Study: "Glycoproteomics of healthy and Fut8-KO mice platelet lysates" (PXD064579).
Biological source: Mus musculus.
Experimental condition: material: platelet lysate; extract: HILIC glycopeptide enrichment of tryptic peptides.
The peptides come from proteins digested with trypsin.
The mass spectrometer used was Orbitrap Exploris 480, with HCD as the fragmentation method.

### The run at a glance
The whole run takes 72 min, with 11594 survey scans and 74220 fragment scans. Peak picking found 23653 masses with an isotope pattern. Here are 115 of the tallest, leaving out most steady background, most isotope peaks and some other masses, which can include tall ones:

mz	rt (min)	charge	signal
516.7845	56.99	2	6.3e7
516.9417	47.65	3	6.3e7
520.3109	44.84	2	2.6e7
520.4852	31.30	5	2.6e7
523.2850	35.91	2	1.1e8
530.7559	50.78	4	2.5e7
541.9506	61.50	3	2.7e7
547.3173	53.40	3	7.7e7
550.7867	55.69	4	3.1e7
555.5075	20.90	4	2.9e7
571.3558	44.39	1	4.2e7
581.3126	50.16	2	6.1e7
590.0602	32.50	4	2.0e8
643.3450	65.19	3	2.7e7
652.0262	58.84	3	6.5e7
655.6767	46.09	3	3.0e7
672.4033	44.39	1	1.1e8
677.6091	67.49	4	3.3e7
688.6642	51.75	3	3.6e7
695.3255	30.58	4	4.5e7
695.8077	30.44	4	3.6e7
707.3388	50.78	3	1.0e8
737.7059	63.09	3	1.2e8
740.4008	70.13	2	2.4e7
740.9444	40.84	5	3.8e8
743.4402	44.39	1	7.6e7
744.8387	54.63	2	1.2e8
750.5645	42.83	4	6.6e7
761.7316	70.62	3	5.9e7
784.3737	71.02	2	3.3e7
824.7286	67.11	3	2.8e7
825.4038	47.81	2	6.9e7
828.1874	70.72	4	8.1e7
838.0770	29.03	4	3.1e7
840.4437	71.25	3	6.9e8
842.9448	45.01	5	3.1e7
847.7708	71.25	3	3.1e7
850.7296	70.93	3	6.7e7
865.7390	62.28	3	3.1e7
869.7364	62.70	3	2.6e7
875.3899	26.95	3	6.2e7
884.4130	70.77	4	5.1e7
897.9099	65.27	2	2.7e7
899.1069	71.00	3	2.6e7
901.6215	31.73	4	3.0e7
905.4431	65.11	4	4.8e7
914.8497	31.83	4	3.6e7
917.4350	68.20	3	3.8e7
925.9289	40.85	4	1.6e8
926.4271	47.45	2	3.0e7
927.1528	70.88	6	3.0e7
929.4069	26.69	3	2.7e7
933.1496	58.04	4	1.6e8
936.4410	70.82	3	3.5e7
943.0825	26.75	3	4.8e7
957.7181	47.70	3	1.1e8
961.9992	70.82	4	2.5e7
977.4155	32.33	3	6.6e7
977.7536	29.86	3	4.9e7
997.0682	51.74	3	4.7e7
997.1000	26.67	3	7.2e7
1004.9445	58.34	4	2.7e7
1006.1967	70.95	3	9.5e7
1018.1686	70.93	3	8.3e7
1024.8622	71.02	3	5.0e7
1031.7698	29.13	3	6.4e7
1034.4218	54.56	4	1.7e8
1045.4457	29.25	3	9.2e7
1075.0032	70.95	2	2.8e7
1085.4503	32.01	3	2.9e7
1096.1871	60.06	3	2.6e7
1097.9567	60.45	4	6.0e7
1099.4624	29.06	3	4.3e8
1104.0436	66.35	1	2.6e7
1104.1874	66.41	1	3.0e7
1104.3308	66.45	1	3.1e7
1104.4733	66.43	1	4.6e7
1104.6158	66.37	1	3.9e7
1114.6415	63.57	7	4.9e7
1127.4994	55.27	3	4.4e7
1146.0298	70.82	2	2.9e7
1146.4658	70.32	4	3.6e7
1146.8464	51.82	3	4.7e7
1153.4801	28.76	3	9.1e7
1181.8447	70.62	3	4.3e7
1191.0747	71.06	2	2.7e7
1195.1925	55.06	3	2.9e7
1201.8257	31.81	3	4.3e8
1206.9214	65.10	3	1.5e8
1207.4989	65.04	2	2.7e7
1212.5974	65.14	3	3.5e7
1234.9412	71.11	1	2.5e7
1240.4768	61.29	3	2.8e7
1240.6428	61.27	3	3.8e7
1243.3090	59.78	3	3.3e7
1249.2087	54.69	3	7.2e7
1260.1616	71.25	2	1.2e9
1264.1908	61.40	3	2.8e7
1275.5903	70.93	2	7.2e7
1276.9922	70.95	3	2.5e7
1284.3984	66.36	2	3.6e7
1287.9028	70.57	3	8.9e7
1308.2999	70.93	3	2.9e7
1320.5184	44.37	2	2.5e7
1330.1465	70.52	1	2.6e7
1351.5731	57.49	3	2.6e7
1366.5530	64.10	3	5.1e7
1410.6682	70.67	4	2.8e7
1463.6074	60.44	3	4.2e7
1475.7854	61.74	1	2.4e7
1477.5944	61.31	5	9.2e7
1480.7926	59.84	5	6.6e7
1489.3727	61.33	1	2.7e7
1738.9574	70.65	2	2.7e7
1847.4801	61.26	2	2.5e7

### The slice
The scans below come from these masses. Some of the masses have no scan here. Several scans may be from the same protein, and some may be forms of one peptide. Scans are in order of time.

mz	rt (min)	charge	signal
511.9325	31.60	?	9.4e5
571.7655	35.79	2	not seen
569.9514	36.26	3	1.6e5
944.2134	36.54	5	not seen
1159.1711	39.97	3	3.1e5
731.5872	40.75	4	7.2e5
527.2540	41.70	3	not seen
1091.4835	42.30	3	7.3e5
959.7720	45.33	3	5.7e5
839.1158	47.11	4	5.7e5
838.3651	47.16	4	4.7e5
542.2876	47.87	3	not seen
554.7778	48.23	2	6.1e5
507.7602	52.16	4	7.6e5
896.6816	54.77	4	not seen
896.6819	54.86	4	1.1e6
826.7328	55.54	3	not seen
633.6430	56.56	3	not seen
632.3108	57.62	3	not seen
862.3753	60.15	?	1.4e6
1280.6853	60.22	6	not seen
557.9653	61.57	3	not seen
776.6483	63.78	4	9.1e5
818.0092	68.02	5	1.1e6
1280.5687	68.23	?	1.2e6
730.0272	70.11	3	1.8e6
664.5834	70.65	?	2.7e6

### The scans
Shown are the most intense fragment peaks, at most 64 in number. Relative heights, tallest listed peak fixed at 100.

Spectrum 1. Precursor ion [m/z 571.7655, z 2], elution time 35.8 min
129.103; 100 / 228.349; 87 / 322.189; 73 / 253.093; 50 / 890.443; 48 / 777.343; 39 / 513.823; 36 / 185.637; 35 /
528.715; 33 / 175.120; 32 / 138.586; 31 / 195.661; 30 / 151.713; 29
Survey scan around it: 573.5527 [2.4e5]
What each peak is: y1+ (175.120), b2+ (253.093), y2+ (322.189), y7+ (890.443)
Hits:
1) DHLENPDFR (99%)
Source protein: 1-phosphatidylinositol 4,5-bisphosphate phosphodiesterase gamma-2 (Plcg2, Q8CIH5)

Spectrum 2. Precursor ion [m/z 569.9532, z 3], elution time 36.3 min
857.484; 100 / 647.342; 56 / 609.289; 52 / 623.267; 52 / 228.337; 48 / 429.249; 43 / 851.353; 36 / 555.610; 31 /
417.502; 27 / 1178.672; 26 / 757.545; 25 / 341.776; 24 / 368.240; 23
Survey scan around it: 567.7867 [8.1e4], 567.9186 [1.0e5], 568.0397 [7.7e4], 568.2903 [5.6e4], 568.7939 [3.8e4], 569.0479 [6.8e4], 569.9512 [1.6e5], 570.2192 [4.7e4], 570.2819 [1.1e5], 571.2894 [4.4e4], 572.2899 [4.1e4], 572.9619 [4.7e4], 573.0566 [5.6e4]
What each peak is: y7++ (429.249), b5+ (623.267), y5+ (647.342), b7+ (851.353), y7+ (857.484)
Hits:
1) SEKYDPMPLESQRK (60%)
Source protein: 1-phosphatidylinositol 4,5-bisphosphate phosphodiesterase gamma-2 (Plcg2, Q8CIH5), if the peptide is right

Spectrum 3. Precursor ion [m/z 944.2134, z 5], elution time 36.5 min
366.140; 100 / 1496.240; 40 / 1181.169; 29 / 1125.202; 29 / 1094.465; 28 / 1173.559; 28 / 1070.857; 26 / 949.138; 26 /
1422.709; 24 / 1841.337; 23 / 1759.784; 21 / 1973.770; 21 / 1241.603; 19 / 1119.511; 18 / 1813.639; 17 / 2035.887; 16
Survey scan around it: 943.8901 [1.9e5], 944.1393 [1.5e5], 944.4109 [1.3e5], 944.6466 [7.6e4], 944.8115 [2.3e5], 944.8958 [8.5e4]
What each peak is: none
Hits: unassigned

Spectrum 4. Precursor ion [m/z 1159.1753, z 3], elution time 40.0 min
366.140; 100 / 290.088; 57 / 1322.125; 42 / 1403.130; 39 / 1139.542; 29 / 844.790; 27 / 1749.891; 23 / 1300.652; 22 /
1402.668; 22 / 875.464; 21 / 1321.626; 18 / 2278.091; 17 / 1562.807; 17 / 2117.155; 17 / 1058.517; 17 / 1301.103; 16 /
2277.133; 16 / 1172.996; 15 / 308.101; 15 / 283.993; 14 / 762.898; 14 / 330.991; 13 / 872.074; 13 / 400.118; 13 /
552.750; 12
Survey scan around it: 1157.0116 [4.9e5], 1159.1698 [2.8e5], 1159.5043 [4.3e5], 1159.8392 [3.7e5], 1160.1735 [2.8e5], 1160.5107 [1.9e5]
What each peak is: none
Hits: no peptide assigned

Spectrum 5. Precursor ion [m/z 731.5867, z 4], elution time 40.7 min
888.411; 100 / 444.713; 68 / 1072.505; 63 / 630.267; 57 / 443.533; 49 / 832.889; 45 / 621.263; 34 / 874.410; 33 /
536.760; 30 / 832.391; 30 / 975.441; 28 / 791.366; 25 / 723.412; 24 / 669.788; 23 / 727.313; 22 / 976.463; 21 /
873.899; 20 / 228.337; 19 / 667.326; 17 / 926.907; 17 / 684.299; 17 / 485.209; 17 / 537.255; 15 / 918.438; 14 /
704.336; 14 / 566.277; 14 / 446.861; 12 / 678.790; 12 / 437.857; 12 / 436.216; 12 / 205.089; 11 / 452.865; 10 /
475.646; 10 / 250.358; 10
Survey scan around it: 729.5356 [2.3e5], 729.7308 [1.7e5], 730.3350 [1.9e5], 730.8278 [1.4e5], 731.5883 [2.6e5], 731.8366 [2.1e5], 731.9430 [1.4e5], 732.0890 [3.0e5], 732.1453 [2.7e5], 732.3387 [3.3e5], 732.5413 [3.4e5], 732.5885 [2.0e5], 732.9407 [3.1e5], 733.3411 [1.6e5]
What each peak is: y8++ (444.713), b12+++ (452.865), b13+++ (485.209), y10++ (536.760), b11-H2O++ (621.263), b11++ (630.267), b12-H2O++ (669.788), b12++ (678.790), b6+ (684.299), y6+ (704.336), b13++ (727.313), y7+ (791.366), b15++ (832.391), b15++ isotope (832.889), b16-H2O++ (873.899), b16-NH3++ (874.410), y8+ (888.411), y9+ (975.441), y10+ (1072.505)
Hits:
1) SNRNPDFHGM[+15.9949]SPPPLTSPSPSGQNTER (90%)
Source protein: Cas scaffolding protein family member 4 (Cass4, Q08EC4)

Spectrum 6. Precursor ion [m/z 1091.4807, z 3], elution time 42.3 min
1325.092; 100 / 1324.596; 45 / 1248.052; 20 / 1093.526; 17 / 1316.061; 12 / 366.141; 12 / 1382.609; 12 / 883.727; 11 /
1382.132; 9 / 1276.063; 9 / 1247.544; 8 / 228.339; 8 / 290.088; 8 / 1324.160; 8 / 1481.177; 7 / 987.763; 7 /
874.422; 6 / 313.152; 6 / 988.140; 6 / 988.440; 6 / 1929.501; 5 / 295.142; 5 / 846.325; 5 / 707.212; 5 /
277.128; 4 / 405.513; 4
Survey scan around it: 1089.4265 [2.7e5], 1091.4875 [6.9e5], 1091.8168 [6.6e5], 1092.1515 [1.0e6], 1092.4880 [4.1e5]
What each peak is: none
Hits: none found

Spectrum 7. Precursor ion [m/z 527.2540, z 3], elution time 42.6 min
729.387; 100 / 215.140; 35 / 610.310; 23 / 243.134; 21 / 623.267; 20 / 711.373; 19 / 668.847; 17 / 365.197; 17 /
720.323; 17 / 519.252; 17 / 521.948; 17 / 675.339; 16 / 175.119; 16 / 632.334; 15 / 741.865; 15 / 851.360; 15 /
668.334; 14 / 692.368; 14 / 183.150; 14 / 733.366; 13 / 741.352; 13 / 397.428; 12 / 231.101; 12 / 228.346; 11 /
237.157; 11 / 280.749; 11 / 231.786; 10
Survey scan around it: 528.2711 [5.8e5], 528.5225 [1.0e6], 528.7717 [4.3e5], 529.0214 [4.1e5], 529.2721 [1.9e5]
What each peak is: y1+ (175.119), internal-LE-CO (215.140), internal-LE (243.134), y6++ (365.197), y4+ (519.252), b5+ (623.267), y5+ (632.334), y6-H2O+ (711.373), b6+ (720.323), y6+ (729.387), b7+ (851.360)
Hits:
1) SEKYDPMPLESQR (99%)
Source protein: 1-phosphatidylinositol 4,5-bisphosphate phosphodiesterase gamma-2 (Plcg2, Q8CIH5)

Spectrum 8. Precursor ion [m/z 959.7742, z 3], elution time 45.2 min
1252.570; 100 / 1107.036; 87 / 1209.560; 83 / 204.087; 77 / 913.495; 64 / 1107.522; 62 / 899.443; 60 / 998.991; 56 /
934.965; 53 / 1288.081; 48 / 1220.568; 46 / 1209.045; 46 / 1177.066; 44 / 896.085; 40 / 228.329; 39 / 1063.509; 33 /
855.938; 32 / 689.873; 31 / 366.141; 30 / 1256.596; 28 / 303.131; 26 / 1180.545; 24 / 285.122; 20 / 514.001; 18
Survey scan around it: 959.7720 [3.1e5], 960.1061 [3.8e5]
What each peak is: b3-H2O+ (285.122), b3+ (303.131), y12++ (689.873), y15++ (855.938), y16++ (899.443), y8+ (913.495), y17++ (934.965), y18++ (998.991), y19++ (1063.509), y20++ (1107.036), y21++ (1180.545), y22++ (1209.045), y23-CH4SO++ (1220.568), y23++ (1252.570), y24++ (1288.081)
Hits:
1) SSQASGM[+15.9949]SEQASATC[+57.0215]PPRDPEQVAELK (90%)
Source protein: General vesicular transport factor p115 (Uso1, Q9Z1Z0)

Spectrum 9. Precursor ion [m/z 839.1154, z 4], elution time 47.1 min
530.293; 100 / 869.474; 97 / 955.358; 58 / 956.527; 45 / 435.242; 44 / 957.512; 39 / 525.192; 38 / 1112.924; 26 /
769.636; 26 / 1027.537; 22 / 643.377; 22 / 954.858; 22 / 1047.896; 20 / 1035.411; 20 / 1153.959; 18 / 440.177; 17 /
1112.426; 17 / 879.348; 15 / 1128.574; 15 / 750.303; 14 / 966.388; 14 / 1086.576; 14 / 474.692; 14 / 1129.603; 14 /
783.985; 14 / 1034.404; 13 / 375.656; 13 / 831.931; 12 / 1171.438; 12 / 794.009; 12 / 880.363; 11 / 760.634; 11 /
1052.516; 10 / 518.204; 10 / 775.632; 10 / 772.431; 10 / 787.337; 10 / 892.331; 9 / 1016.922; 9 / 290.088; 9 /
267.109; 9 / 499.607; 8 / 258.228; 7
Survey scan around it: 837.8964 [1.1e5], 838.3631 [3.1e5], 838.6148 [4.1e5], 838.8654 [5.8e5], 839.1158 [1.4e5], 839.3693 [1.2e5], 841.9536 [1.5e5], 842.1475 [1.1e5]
What each peak is: b2+ (267.109), b6++ (375.656), y9++ (435.242), b7++ (440.177), b8-H2O++ (474.692), b9-H2O++ (518.204), b4+ (525.192), y6+ (530.293), y7+ (643.377), b6+ (750.303), y8+ (772.431), y9+ (869.474), b7+ (879.348), b16++ (954.858), b16++ isotope (955.358), b8+ (966.388), y11+ (1027.537), b9-H2O+ (1035.411), b17++ (1047.896), y12+ (1128.574)
Hits:
1) HEEEPQESSPGC[+57.0215]HQM[+15.9949]EWQTASPELPGTAGK via the M+3 peak (75%)
2) HEEEPQESSP[+15.9949]GC[+57.0215]HQMEWQTASPELPGTAGK via the M+3 peak (10%)
Localization is not certain.
Source protein: Consortin (Cnst, Q8CBC4)

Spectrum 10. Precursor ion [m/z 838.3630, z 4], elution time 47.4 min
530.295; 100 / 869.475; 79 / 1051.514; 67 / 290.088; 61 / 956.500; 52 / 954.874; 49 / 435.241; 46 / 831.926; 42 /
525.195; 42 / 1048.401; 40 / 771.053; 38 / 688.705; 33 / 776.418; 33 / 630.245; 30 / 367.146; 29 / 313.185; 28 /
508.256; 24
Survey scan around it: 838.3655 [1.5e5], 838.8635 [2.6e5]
What each peak is: y7-H2O++ (313.185), b6-NH3++ (367.146), y9++ (435.241), b4+ (525.195), y6+ (530.295), y9+ (869.475), y10+ (956.500)
Hits:
1) HEEEPQESSPGC[+57.0215]HQM[+15.9949]EWQTASPELPGTAGK (55%)
Source protein: Consortin (Cnst, Q8CBC4), if the peptide is right

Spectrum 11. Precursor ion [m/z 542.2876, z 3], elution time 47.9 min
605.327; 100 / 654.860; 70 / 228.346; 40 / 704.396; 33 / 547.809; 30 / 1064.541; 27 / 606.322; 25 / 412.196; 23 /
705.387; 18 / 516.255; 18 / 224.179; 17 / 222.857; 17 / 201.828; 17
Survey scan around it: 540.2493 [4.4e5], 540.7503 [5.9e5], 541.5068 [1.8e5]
What each peak is: y8++ (547.809), y9++ (605.327), y10++ (654.860), y11++ (704.396)
Hits:
1) ESVVDYC[+57.0215]NRLLKK via the M+1 peak (90%)
Source protein: Translocation protein SEC62 (Sec62, Q8BU14)

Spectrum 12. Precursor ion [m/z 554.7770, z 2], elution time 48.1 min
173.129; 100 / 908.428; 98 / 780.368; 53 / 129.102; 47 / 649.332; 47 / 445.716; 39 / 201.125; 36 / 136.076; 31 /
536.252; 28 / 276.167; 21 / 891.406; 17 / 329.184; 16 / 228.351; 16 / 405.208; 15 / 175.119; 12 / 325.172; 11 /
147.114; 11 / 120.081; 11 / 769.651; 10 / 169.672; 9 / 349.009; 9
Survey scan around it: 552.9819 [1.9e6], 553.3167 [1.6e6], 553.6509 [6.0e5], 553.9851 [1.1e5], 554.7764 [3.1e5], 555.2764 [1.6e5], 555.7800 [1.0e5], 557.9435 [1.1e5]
What each peak is: a2+ (173.129), y1+ (175.119), b2+ (201.125), y2+ (276.167), y5++ (325.172), b3+ (329.184), y3+ (405.208), y7-H2O++ (445.716), y4+ (536.252), y5+ (649.332), y6+ (780.368), y7-NH3+ (891.406), y7+ (908.428)
Hits:
1) TVQMIMETR (99%)
Source protein: 1-phosphatidylinositol 4,5-bisphosphate phosphodiesterase gamma-2 (Plcg2, Q8CIH5)

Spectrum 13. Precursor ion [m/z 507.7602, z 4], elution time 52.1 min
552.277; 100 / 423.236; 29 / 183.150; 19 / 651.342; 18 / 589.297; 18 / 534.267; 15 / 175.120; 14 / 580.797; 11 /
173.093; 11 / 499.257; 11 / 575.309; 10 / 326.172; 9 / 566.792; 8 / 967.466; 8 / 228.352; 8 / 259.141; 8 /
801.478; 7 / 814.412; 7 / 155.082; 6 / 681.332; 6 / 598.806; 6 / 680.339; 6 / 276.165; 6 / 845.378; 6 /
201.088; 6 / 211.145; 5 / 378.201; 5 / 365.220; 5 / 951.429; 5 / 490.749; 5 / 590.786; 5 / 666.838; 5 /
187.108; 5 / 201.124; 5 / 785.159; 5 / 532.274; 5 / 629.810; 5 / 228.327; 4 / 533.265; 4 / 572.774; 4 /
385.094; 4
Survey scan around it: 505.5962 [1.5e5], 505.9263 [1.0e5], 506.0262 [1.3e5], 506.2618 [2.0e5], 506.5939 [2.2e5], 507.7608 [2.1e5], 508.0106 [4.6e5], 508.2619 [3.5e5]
What each peak is: a2+ (173.093), y1+ (175.120), internal-PI-CO (183.150), b2+ (201.088), internal-PI (211.145), y2-NH3+ (259.141), y2+ (276.165), y5++ (326.172), y3+ (423.236), y4-H2O+ (534.267), y4+ (552.277), b11-H2O++ (598.806), y5+ (651.342), b12-H2O++ (680.339), y6+ (814.412)
Hits:
1) EAPIDKKGNFNYVEFTR (90%)
Source protein: Myosin regulatory light polypeptide 9 (Myl9, Q9CQ19)

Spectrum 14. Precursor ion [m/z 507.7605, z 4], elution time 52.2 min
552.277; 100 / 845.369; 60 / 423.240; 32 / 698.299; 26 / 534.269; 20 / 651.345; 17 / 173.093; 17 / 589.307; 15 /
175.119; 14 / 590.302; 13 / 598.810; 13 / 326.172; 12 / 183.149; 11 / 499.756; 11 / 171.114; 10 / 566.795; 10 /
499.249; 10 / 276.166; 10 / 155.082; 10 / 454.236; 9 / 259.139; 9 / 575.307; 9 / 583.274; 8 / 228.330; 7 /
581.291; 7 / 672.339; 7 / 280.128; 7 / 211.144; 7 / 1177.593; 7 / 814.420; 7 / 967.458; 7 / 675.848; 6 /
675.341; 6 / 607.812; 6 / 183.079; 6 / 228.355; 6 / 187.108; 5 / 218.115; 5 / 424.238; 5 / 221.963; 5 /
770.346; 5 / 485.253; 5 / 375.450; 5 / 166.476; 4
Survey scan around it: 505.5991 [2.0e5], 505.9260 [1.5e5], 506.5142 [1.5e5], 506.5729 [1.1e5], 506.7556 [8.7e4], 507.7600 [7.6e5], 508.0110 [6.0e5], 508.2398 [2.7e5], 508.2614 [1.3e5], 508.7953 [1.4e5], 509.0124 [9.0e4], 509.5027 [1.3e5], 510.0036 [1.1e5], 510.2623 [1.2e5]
The same precursor as scan 13 and at about the same time. Shared peaks include scan 13's y1+, y2+, y3+, y4+, y5+, y5++ and y6+.
What each peak is: a2+ (173.093), y1+ (175.119), b2-H2O+ (183.079), internal-PI-CO (183.149), internal-PI (211.144), y2-NH3+ (259.139), y2+ (276.166), b3-H2O+ (280.128), y5++ (326.172), y3+ (423.240), y4-H2O+ (534.269), y4+ (552.277), b11-H2O++ (598.810), b11++ (607.812), y5+ (651.345), y6+ (814.420)
Hits:
1) EAPIDKKGNFNYVEFTR (90%)
Source protein: Myosin regulatory light polypeptide 9 (Myl9, Q9CQ19)

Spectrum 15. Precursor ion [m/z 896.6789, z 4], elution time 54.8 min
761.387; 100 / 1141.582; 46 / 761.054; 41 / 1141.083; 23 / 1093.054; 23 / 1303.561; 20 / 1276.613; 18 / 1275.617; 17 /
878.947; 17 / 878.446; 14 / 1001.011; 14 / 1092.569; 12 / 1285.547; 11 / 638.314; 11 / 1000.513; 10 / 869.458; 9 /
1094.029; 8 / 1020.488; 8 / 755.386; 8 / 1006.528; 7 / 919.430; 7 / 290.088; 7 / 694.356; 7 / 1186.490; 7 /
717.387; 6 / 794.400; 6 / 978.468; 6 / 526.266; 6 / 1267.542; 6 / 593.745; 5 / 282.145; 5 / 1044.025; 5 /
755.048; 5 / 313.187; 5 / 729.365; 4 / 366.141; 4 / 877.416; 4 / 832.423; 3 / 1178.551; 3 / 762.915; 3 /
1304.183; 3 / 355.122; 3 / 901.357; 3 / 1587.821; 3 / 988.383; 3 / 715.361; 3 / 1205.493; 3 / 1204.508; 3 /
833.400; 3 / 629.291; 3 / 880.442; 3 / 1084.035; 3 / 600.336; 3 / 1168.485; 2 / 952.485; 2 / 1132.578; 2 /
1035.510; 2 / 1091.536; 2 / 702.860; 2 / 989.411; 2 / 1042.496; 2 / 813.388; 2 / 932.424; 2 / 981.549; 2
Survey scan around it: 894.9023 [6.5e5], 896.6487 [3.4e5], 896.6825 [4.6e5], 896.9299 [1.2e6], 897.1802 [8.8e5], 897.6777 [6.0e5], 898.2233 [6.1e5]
What each peak is: internal-PPS (282.145), internal-PSK (313.187), b3-H2O+ (355.122), internal-PPSPF (526.266), b11-H2O++ (593.745), y12++ (638.314), y22+++ (761.054), y6+ (761.387), y15++ (794.400), y7+ (832.423), y17-H2O++ (869.458), y17++ (878.446), y17++ isotope (878.947), b8-H2O+ (901.357), y8+ (919.430), b9-H2O+ (988.383), y19++ (1000.513), y19++ isotope (1001.011), y9+ (1020.488), y20-NH3++ (1035.510), y20++ (1044.025), y21-NH3++ (1084.035), y10+ (1091.536), y21++ (1092.569), y22-NH3++ (1132.578), y22++ (1141.083), y22++ isotope (1141.582), y11+ (1178.551), b11-H2O+ (1186.490), b11+ (1204.508), y12+ (1275.617), y12+ isotope (1276.613), b12-H2O+ (1285.547), b12+ (1303.561), y15+ (1587.821)
Hits:
1) EDQSEDKSSPTVPPSPFPAPSKPSATSATQELDR (90%)
Source protein: Transforming growth factor beta-1-induced transcript 1 protein (Tgfb1i1, Q62219)

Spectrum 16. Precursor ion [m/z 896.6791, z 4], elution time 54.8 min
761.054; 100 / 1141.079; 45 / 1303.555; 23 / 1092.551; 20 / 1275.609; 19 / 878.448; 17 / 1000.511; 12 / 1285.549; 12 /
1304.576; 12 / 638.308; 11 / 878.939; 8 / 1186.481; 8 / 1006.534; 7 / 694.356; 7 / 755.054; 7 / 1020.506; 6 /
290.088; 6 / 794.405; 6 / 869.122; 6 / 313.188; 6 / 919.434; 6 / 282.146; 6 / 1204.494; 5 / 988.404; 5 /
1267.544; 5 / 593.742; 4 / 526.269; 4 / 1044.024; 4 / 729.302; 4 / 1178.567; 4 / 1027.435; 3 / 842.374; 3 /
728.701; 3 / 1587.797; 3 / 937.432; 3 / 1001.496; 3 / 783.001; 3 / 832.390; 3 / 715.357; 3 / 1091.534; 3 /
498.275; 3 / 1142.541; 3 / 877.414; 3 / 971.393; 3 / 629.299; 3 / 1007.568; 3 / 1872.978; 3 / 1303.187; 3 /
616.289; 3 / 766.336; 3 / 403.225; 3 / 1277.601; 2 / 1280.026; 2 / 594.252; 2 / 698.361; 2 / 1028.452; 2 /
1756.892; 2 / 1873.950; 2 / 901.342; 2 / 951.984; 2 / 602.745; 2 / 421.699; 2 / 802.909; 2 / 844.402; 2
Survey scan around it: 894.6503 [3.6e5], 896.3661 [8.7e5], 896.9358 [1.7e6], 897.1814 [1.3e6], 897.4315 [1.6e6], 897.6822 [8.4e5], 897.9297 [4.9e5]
The same precursor as scan 15 and at about the same time. Shared peaks include scan 15's y15+, y15++, y17++, y19++, y20++, y21++, y22++ and y22+++.
What each peak is: internal-PPS (282.146), internal-PSK (313.188), y3+ (403.225), internal-PPSPF (526.269), b11-H2O++ (593.742), b11++ (602.745), y12-H2O++ (629.299), y12++ (638.308), y21+++ (728.701), y22+++ (761.054), y15++ (794.405), y17++ (878.448), b8-H2O+ (901.342), y8+ (919.434), y18++ (951.984), y19++ (1000.511), y9+ (1020.506), y20++ (1044.024), y10+ (1091.534), y21++ (1092.551), y22++ (1141.079), y11+ (1178.567), b11-H2O+ (1186.481), b11+ (1204.494), y12+ (1275.609), b12-H2O+ (1285.549), b12+ (1303.555), y15+ (1587.797)
Hits:
1) EDQSEDKSSPTVPPSPFPAPSKPSATSATQELDR (90%)
Source protein: Transforming growth factor beta-1-induced transcript 1 protein (Tgfb1i1, Q62219)

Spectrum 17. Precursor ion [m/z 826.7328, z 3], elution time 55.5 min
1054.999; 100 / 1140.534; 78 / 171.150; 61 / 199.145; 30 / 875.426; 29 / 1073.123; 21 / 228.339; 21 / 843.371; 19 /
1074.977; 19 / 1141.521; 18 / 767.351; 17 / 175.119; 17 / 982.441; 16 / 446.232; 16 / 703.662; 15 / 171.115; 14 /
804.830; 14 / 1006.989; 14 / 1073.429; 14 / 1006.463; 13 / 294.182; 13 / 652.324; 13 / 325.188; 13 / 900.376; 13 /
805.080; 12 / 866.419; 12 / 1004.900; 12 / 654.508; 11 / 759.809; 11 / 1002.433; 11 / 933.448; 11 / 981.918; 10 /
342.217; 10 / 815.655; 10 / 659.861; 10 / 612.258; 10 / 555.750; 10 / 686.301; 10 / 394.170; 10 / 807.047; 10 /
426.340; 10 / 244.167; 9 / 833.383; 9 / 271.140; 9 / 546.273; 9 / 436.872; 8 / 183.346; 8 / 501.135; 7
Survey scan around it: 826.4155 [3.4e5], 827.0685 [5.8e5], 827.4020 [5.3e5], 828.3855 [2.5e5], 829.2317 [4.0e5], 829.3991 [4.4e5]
What each peak is: a2+ (171.150), b2+ (199.145), internal-VGN (271.140), y2+ (294.182), internal-PQV (325.188), y9++ (546.273), y5+ (652.324), y6+ (767.351), y7+ (866.419), y15++ (875.426), y17++ (1006.463), y18++ (1054.999), y20++ (1140.534)
Hits:
1) VVGNPFDSRTEQGPQVDETQFK (90%)
Source protein: Aldehyde dehydrogenase, mitochondrial (Aldh2, P47738)

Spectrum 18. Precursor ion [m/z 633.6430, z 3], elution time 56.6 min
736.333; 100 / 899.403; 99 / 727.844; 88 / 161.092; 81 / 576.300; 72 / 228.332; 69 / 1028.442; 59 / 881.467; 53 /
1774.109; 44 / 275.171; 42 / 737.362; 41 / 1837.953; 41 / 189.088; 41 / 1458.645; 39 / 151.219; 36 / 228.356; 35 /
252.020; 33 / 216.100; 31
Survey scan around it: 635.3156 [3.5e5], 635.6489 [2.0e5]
What each peak is: a2+ (161.092), b2+ (189.088), y3+ (275.171), y6+ (576.300), y7+ (736.333), y8+ (899.403), y9+ (1028.442)
Hits:
1) TSAEKLLQEYC[+57.0215]AETGAK (90%)
Source protein: 1-phosphatidylinositol 4,5-bisphosphate phosphodiesterase gamma-2 (Plcg2, Q8CIH5)

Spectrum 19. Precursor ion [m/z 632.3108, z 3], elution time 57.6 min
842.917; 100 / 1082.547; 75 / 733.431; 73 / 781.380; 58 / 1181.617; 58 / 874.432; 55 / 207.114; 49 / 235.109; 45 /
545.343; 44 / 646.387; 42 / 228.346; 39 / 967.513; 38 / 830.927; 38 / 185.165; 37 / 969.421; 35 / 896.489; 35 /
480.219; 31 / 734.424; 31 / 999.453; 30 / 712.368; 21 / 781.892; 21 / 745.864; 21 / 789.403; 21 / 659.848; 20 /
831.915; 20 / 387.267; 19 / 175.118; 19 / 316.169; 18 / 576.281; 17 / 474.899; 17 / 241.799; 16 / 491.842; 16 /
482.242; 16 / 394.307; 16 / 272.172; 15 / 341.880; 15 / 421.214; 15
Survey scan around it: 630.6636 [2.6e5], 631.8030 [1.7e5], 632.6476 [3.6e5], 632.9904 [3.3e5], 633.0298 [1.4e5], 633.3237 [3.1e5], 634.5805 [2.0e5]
What each peak is: y1+ (175.118), a2+ (207.114), b2+ (235.109), b3-H2O+ (316.169), y3+ (387.267), y5+ (545.343), y6+ (646.387), y12++ (659.848), y7+ (733.431), y14++ (745.864), y15++ (781.380), y16++ (830.927), y17++ (874.432), y8+ (896.489), y9+ (967.513), b10+ (999.453), y10+ (1082.547), y11+ (1181.617)
Hits:
1) FSVADGHVDAYSTSAVLR (90%)
Source protein: Liprin-alpha 1 (Ppfia1, B8QI33)

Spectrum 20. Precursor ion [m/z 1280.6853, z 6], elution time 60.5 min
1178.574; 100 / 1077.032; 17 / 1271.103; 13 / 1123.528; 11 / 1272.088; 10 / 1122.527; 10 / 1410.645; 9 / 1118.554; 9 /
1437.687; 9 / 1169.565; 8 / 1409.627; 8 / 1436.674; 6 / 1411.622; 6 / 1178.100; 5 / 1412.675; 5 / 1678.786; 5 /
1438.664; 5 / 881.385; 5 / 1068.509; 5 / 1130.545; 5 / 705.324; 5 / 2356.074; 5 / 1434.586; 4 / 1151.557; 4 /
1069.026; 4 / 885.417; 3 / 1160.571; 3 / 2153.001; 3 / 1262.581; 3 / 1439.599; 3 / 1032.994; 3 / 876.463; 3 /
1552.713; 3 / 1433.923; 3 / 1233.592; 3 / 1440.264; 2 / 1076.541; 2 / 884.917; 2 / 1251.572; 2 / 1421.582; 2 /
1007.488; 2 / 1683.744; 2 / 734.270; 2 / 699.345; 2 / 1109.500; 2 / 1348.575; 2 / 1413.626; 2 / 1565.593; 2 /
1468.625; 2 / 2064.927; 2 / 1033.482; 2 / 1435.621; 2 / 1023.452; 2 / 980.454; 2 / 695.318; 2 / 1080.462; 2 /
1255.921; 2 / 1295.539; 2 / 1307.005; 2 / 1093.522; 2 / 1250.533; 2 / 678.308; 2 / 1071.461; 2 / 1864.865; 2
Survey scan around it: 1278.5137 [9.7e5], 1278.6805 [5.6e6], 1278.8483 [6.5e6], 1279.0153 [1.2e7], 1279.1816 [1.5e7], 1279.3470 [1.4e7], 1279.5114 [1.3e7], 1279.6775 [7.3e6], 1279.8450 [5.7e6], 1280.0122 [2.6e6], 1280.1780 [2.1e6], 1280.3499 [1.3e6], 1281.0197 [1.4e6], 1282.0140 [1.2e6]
What each peak is: none
Hits: not identified

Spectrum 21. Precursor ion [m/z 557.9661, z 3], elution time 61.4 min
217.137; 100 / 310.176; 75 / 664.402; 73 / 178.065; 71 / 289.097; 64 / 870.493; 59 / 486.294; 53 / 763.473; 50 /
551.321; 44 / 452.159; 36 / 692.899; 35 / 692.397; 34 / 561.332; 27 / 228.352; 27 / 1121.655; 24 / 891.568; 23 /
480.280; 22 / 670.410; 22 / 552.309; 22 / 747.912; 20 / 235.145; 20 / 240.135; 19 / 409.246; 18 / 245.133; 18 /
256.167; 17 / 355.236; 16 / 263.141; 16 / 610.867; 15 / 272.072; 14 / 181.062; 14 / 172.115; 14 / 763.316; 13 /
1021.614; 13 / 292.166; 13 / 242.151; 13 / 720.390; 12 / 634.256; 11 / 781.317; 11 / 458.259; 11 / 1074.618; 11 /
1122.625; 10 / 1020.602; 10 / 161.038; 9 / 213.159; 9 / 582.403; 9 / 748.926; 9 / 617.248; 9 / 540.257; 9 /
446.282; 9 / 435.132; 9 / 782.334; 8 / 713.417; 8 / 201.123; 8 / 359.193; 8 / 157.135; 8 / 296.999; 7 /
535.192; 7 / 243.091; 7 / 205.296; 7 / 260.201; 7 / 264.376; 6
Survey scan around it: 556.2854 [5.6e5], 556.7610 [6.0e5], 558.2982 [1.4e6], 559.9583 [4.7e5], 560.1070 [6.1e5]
What each peak is: internal-VT (201.123), internal-VL (213.159), internal-YV-CO (235.145), internal-AAV (242.151), internal-LAA (256.167), internal-YV (263.141), b2-NH3+ (272.072), b2+ (289.097), y2-H2O+ (292.166), y2+ (310.176), internal-VLAA (355.236), internal-TEK (359.193), y3+ (409.246), b3-NH3+ (435.132), y8++ (446.282), b3+ (452.159), internal-VTEK (458.259), y4+ (480.280), y5+ (551.321), y10++ (561.332), y11++ (610.867), y6+ (664.402), y12++ (692.397), y12++ isotope (692.899), y13-NH3++ (747.912), b6-H2O+ (763.316), y7+ (763.473), b6+ (781.317), y8+ (891.568), y9+ (1020.602), y10+ (1121.655)
Hits:
1) C[+57.0215]QYVTEKVLAAVYK (99%)
Source protein: Fructose-bisphosphate aldolase A (Aldoa, P05064) (or a close relative)

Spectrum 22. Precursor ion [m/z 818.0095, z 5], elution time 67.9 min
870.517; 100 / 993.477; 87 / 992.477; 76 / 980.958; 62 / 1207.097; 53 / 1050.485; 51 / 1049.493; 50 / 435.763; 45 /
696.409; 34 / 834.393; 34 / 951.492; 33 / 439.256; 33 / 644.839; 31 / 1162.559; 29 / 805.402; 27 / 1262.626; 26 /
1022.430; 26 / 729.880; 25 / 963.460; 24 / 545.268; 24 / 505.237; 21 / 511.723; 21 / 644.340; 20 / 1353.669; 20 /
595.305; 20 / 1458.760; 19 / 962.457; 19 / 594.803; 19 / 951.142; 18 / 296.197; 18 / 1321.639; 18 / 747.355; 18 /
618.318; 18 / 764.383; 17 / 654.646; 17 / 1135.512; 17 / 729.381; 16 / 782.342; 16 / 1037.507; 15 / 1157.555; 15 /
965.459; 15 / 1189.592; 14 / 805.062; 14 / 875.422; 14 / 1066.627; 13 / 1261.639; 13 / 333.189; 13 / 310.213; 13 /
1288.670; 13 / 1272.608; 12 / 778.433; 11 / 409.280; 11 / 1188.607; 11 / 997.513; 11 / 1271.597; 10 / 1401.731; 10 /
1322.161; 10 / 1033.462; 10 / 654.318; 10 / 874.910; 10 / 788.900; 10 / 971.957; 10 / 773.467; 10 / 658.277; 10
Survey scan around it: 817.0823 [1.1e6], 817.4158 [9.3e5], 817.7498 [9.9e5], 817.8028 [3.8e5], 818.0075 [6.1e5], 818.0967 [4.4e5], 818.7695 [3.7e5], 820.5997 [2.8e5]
What each peak is: y16+++ (654.318), y16+++ isotope (654.646), y12++ (788.900), y20+++ (805.062), y20+++ isotope (805.402), y14++ (874.910), y24+++ (951.142), y16-H2O++ (971.957), y16++ (980.958), b9+ (1022.430), y17++ (1037.507), b10+ (1135.512), y20++ (1207.097), y21-H2O++ (1262.626), y21++ (1271.597)
Hits:
1) YASIC[+57.0215]QQNGIVPIVEPEILPDGDHDLKRC[+57.0215]QYVTEK via the M+1 peak (90%)
Source protein: Fructose-bisphosphate aldolase A (Aldoa, P05064) (or a close relative)

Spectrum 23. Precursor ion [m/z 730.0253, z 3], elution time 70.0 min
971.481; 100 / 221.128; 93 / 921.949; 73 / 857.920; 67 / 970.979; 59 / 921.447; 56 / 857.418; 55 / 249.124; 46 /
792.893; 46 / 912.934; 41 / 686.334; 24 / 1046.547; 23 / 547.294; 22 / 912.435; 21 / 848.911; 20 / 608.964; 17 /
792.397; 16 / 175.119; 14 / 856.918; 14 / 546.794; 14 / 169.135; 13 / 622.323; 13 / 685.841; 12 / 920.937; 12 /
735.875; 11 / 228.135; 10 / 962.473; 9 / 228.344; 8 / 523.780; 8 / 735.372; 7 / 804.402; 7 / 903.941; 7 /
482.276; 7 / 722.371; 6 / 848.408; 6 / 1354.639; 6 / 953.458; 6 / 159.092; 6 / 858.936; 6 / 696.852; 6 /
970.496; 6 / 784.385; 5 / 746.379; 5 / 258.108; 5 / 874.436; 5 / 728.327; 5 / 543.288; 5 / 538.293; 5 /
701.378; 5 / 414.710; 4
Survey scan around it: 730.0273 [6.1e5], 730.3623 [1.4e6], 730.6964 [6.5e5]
What each peak is: y1+ (175.119), a2+ (221.128), b2+ (249.124), y8++ (482.276), y9++ (546.794), y11++ (685.841), y12++ (735.372), y12++ isotope (735.875), y13++ (792.397), y14-NH3++ (848.408), y14++ (856.918), y15-NH3++ (912.435), y15-NH3++ isotope (912.934)
Hits:
1) TFVQENVYDEFVERSVAR (99%)
Source protein: Aldehyde dehydrogenase, mitochondrial (Aldh2, P47738)

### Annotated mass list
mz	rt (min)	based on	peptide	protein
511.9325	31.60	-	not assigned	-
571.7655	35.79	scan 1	DHLENPDFR	Plcg2
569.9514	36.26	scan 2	SEKYDPMPLESQRK (uncertain)	Plcg2, if the peptide is right
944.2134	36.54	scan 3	not assigned	-
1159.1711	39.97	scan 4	not assigned	-
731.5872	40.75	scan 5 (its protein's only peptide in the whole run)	SNRNPDFHGM[+15.9949]SPPPLTSPSPSGQNTER	Cass4 (rests on one peptide)
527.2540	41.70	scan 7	SEKYDPMPLESQR	Plcg2
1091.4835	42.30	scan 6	not assigned	-
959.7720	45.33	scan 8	SSQASGM[+15.9949]SEQASATC[+57.0215]PPRDPEQVAELK	Uso1
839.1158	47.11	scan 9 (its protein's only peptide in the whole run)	HEEEPQESSPGC[+57.0215]HQM[+15.9949]EWQTASPELPGTAGK via the M+3 peak (site uncertain)	Cnst (rests on one peptide)
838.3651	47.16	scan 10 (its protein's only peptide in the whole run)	HEEEPQESSPGC[+57.0215]HQM[+15.9949]EWQTASPELPGTAGK (uncertain)	Cnst, if the peptide is right (rests on one peptide)
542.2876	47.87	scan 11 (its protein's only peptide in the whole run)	ESVVDYC[+57.0215]NRLLKK via the M+1 peak	Sec62 (rests on one peptide)
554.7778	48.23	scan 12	TVQMIMETR	Plcg2
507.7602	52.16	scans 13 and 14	EAPIDKKGNFNYVEFTR	Myl9
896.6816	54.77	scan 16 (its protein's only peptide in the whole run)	EDQSEDKSSPTVPPSPFPAPSKPSATSATQELDR	Tgfb1i1 (rests on one peptide)
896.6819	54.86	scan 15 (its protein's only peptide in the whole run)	EDQSEDKSSPTVPPSPFPAPSKPSATSATQELDR	Tgfb1i1 (rests on one peptide)
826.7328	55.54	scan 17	VVGNPFDSRTEQGPQVDETQFK	Aldh2
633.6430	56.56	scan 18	TSAEKLLQEYC[+57.0215]AETGAK	Plcg2
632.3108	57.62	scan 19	FSVADGHVDAYSTSAVLR	Ppfia1
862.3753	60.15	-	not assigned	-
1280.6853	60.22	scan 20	not assigned	-
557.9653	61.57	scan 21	C[+57.0215]QYVTEKVLAAVYK	Aldoa (or a close relative)
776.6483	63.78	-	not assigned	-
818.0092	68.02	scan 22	YASIC[+57.0215]QQNGIVPIVEPEILPDGDHDLKRC[+57.0215]QYVTEK via the M+1 peak	Aldoa (or a close relative)
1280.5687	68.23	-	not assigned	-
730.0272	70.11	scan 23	TFVQENVYDEFVERSVAR	Aldh2
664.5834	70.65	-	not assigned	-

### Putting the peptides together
- Scans 1, 7, 12 and 18: 4 peptides of 1-phosphatidylinositol 4,5-bisphosphate phosphodiesterase gamma-2 (Plcg2, Q8CIH5). These scans cover residues 42-50, 541-557, 945-953 and 1045-1057 of its 1265 residues. Scan 2 may belong here too.
- Scans 17 and 23: 2 peptides of Aldehyde dehydrogenase, mitochondrial (Aldh2, P47738). These scans cover residues 327-344 and 349-370 of its 519 residues.
- Scans 21 and 22: 2 peptides of Fructose-bisphosphate aldolase A (Aldoa, P05064). These scans cover residues 174-215 of its 364 residues. Each could also come from a close relative.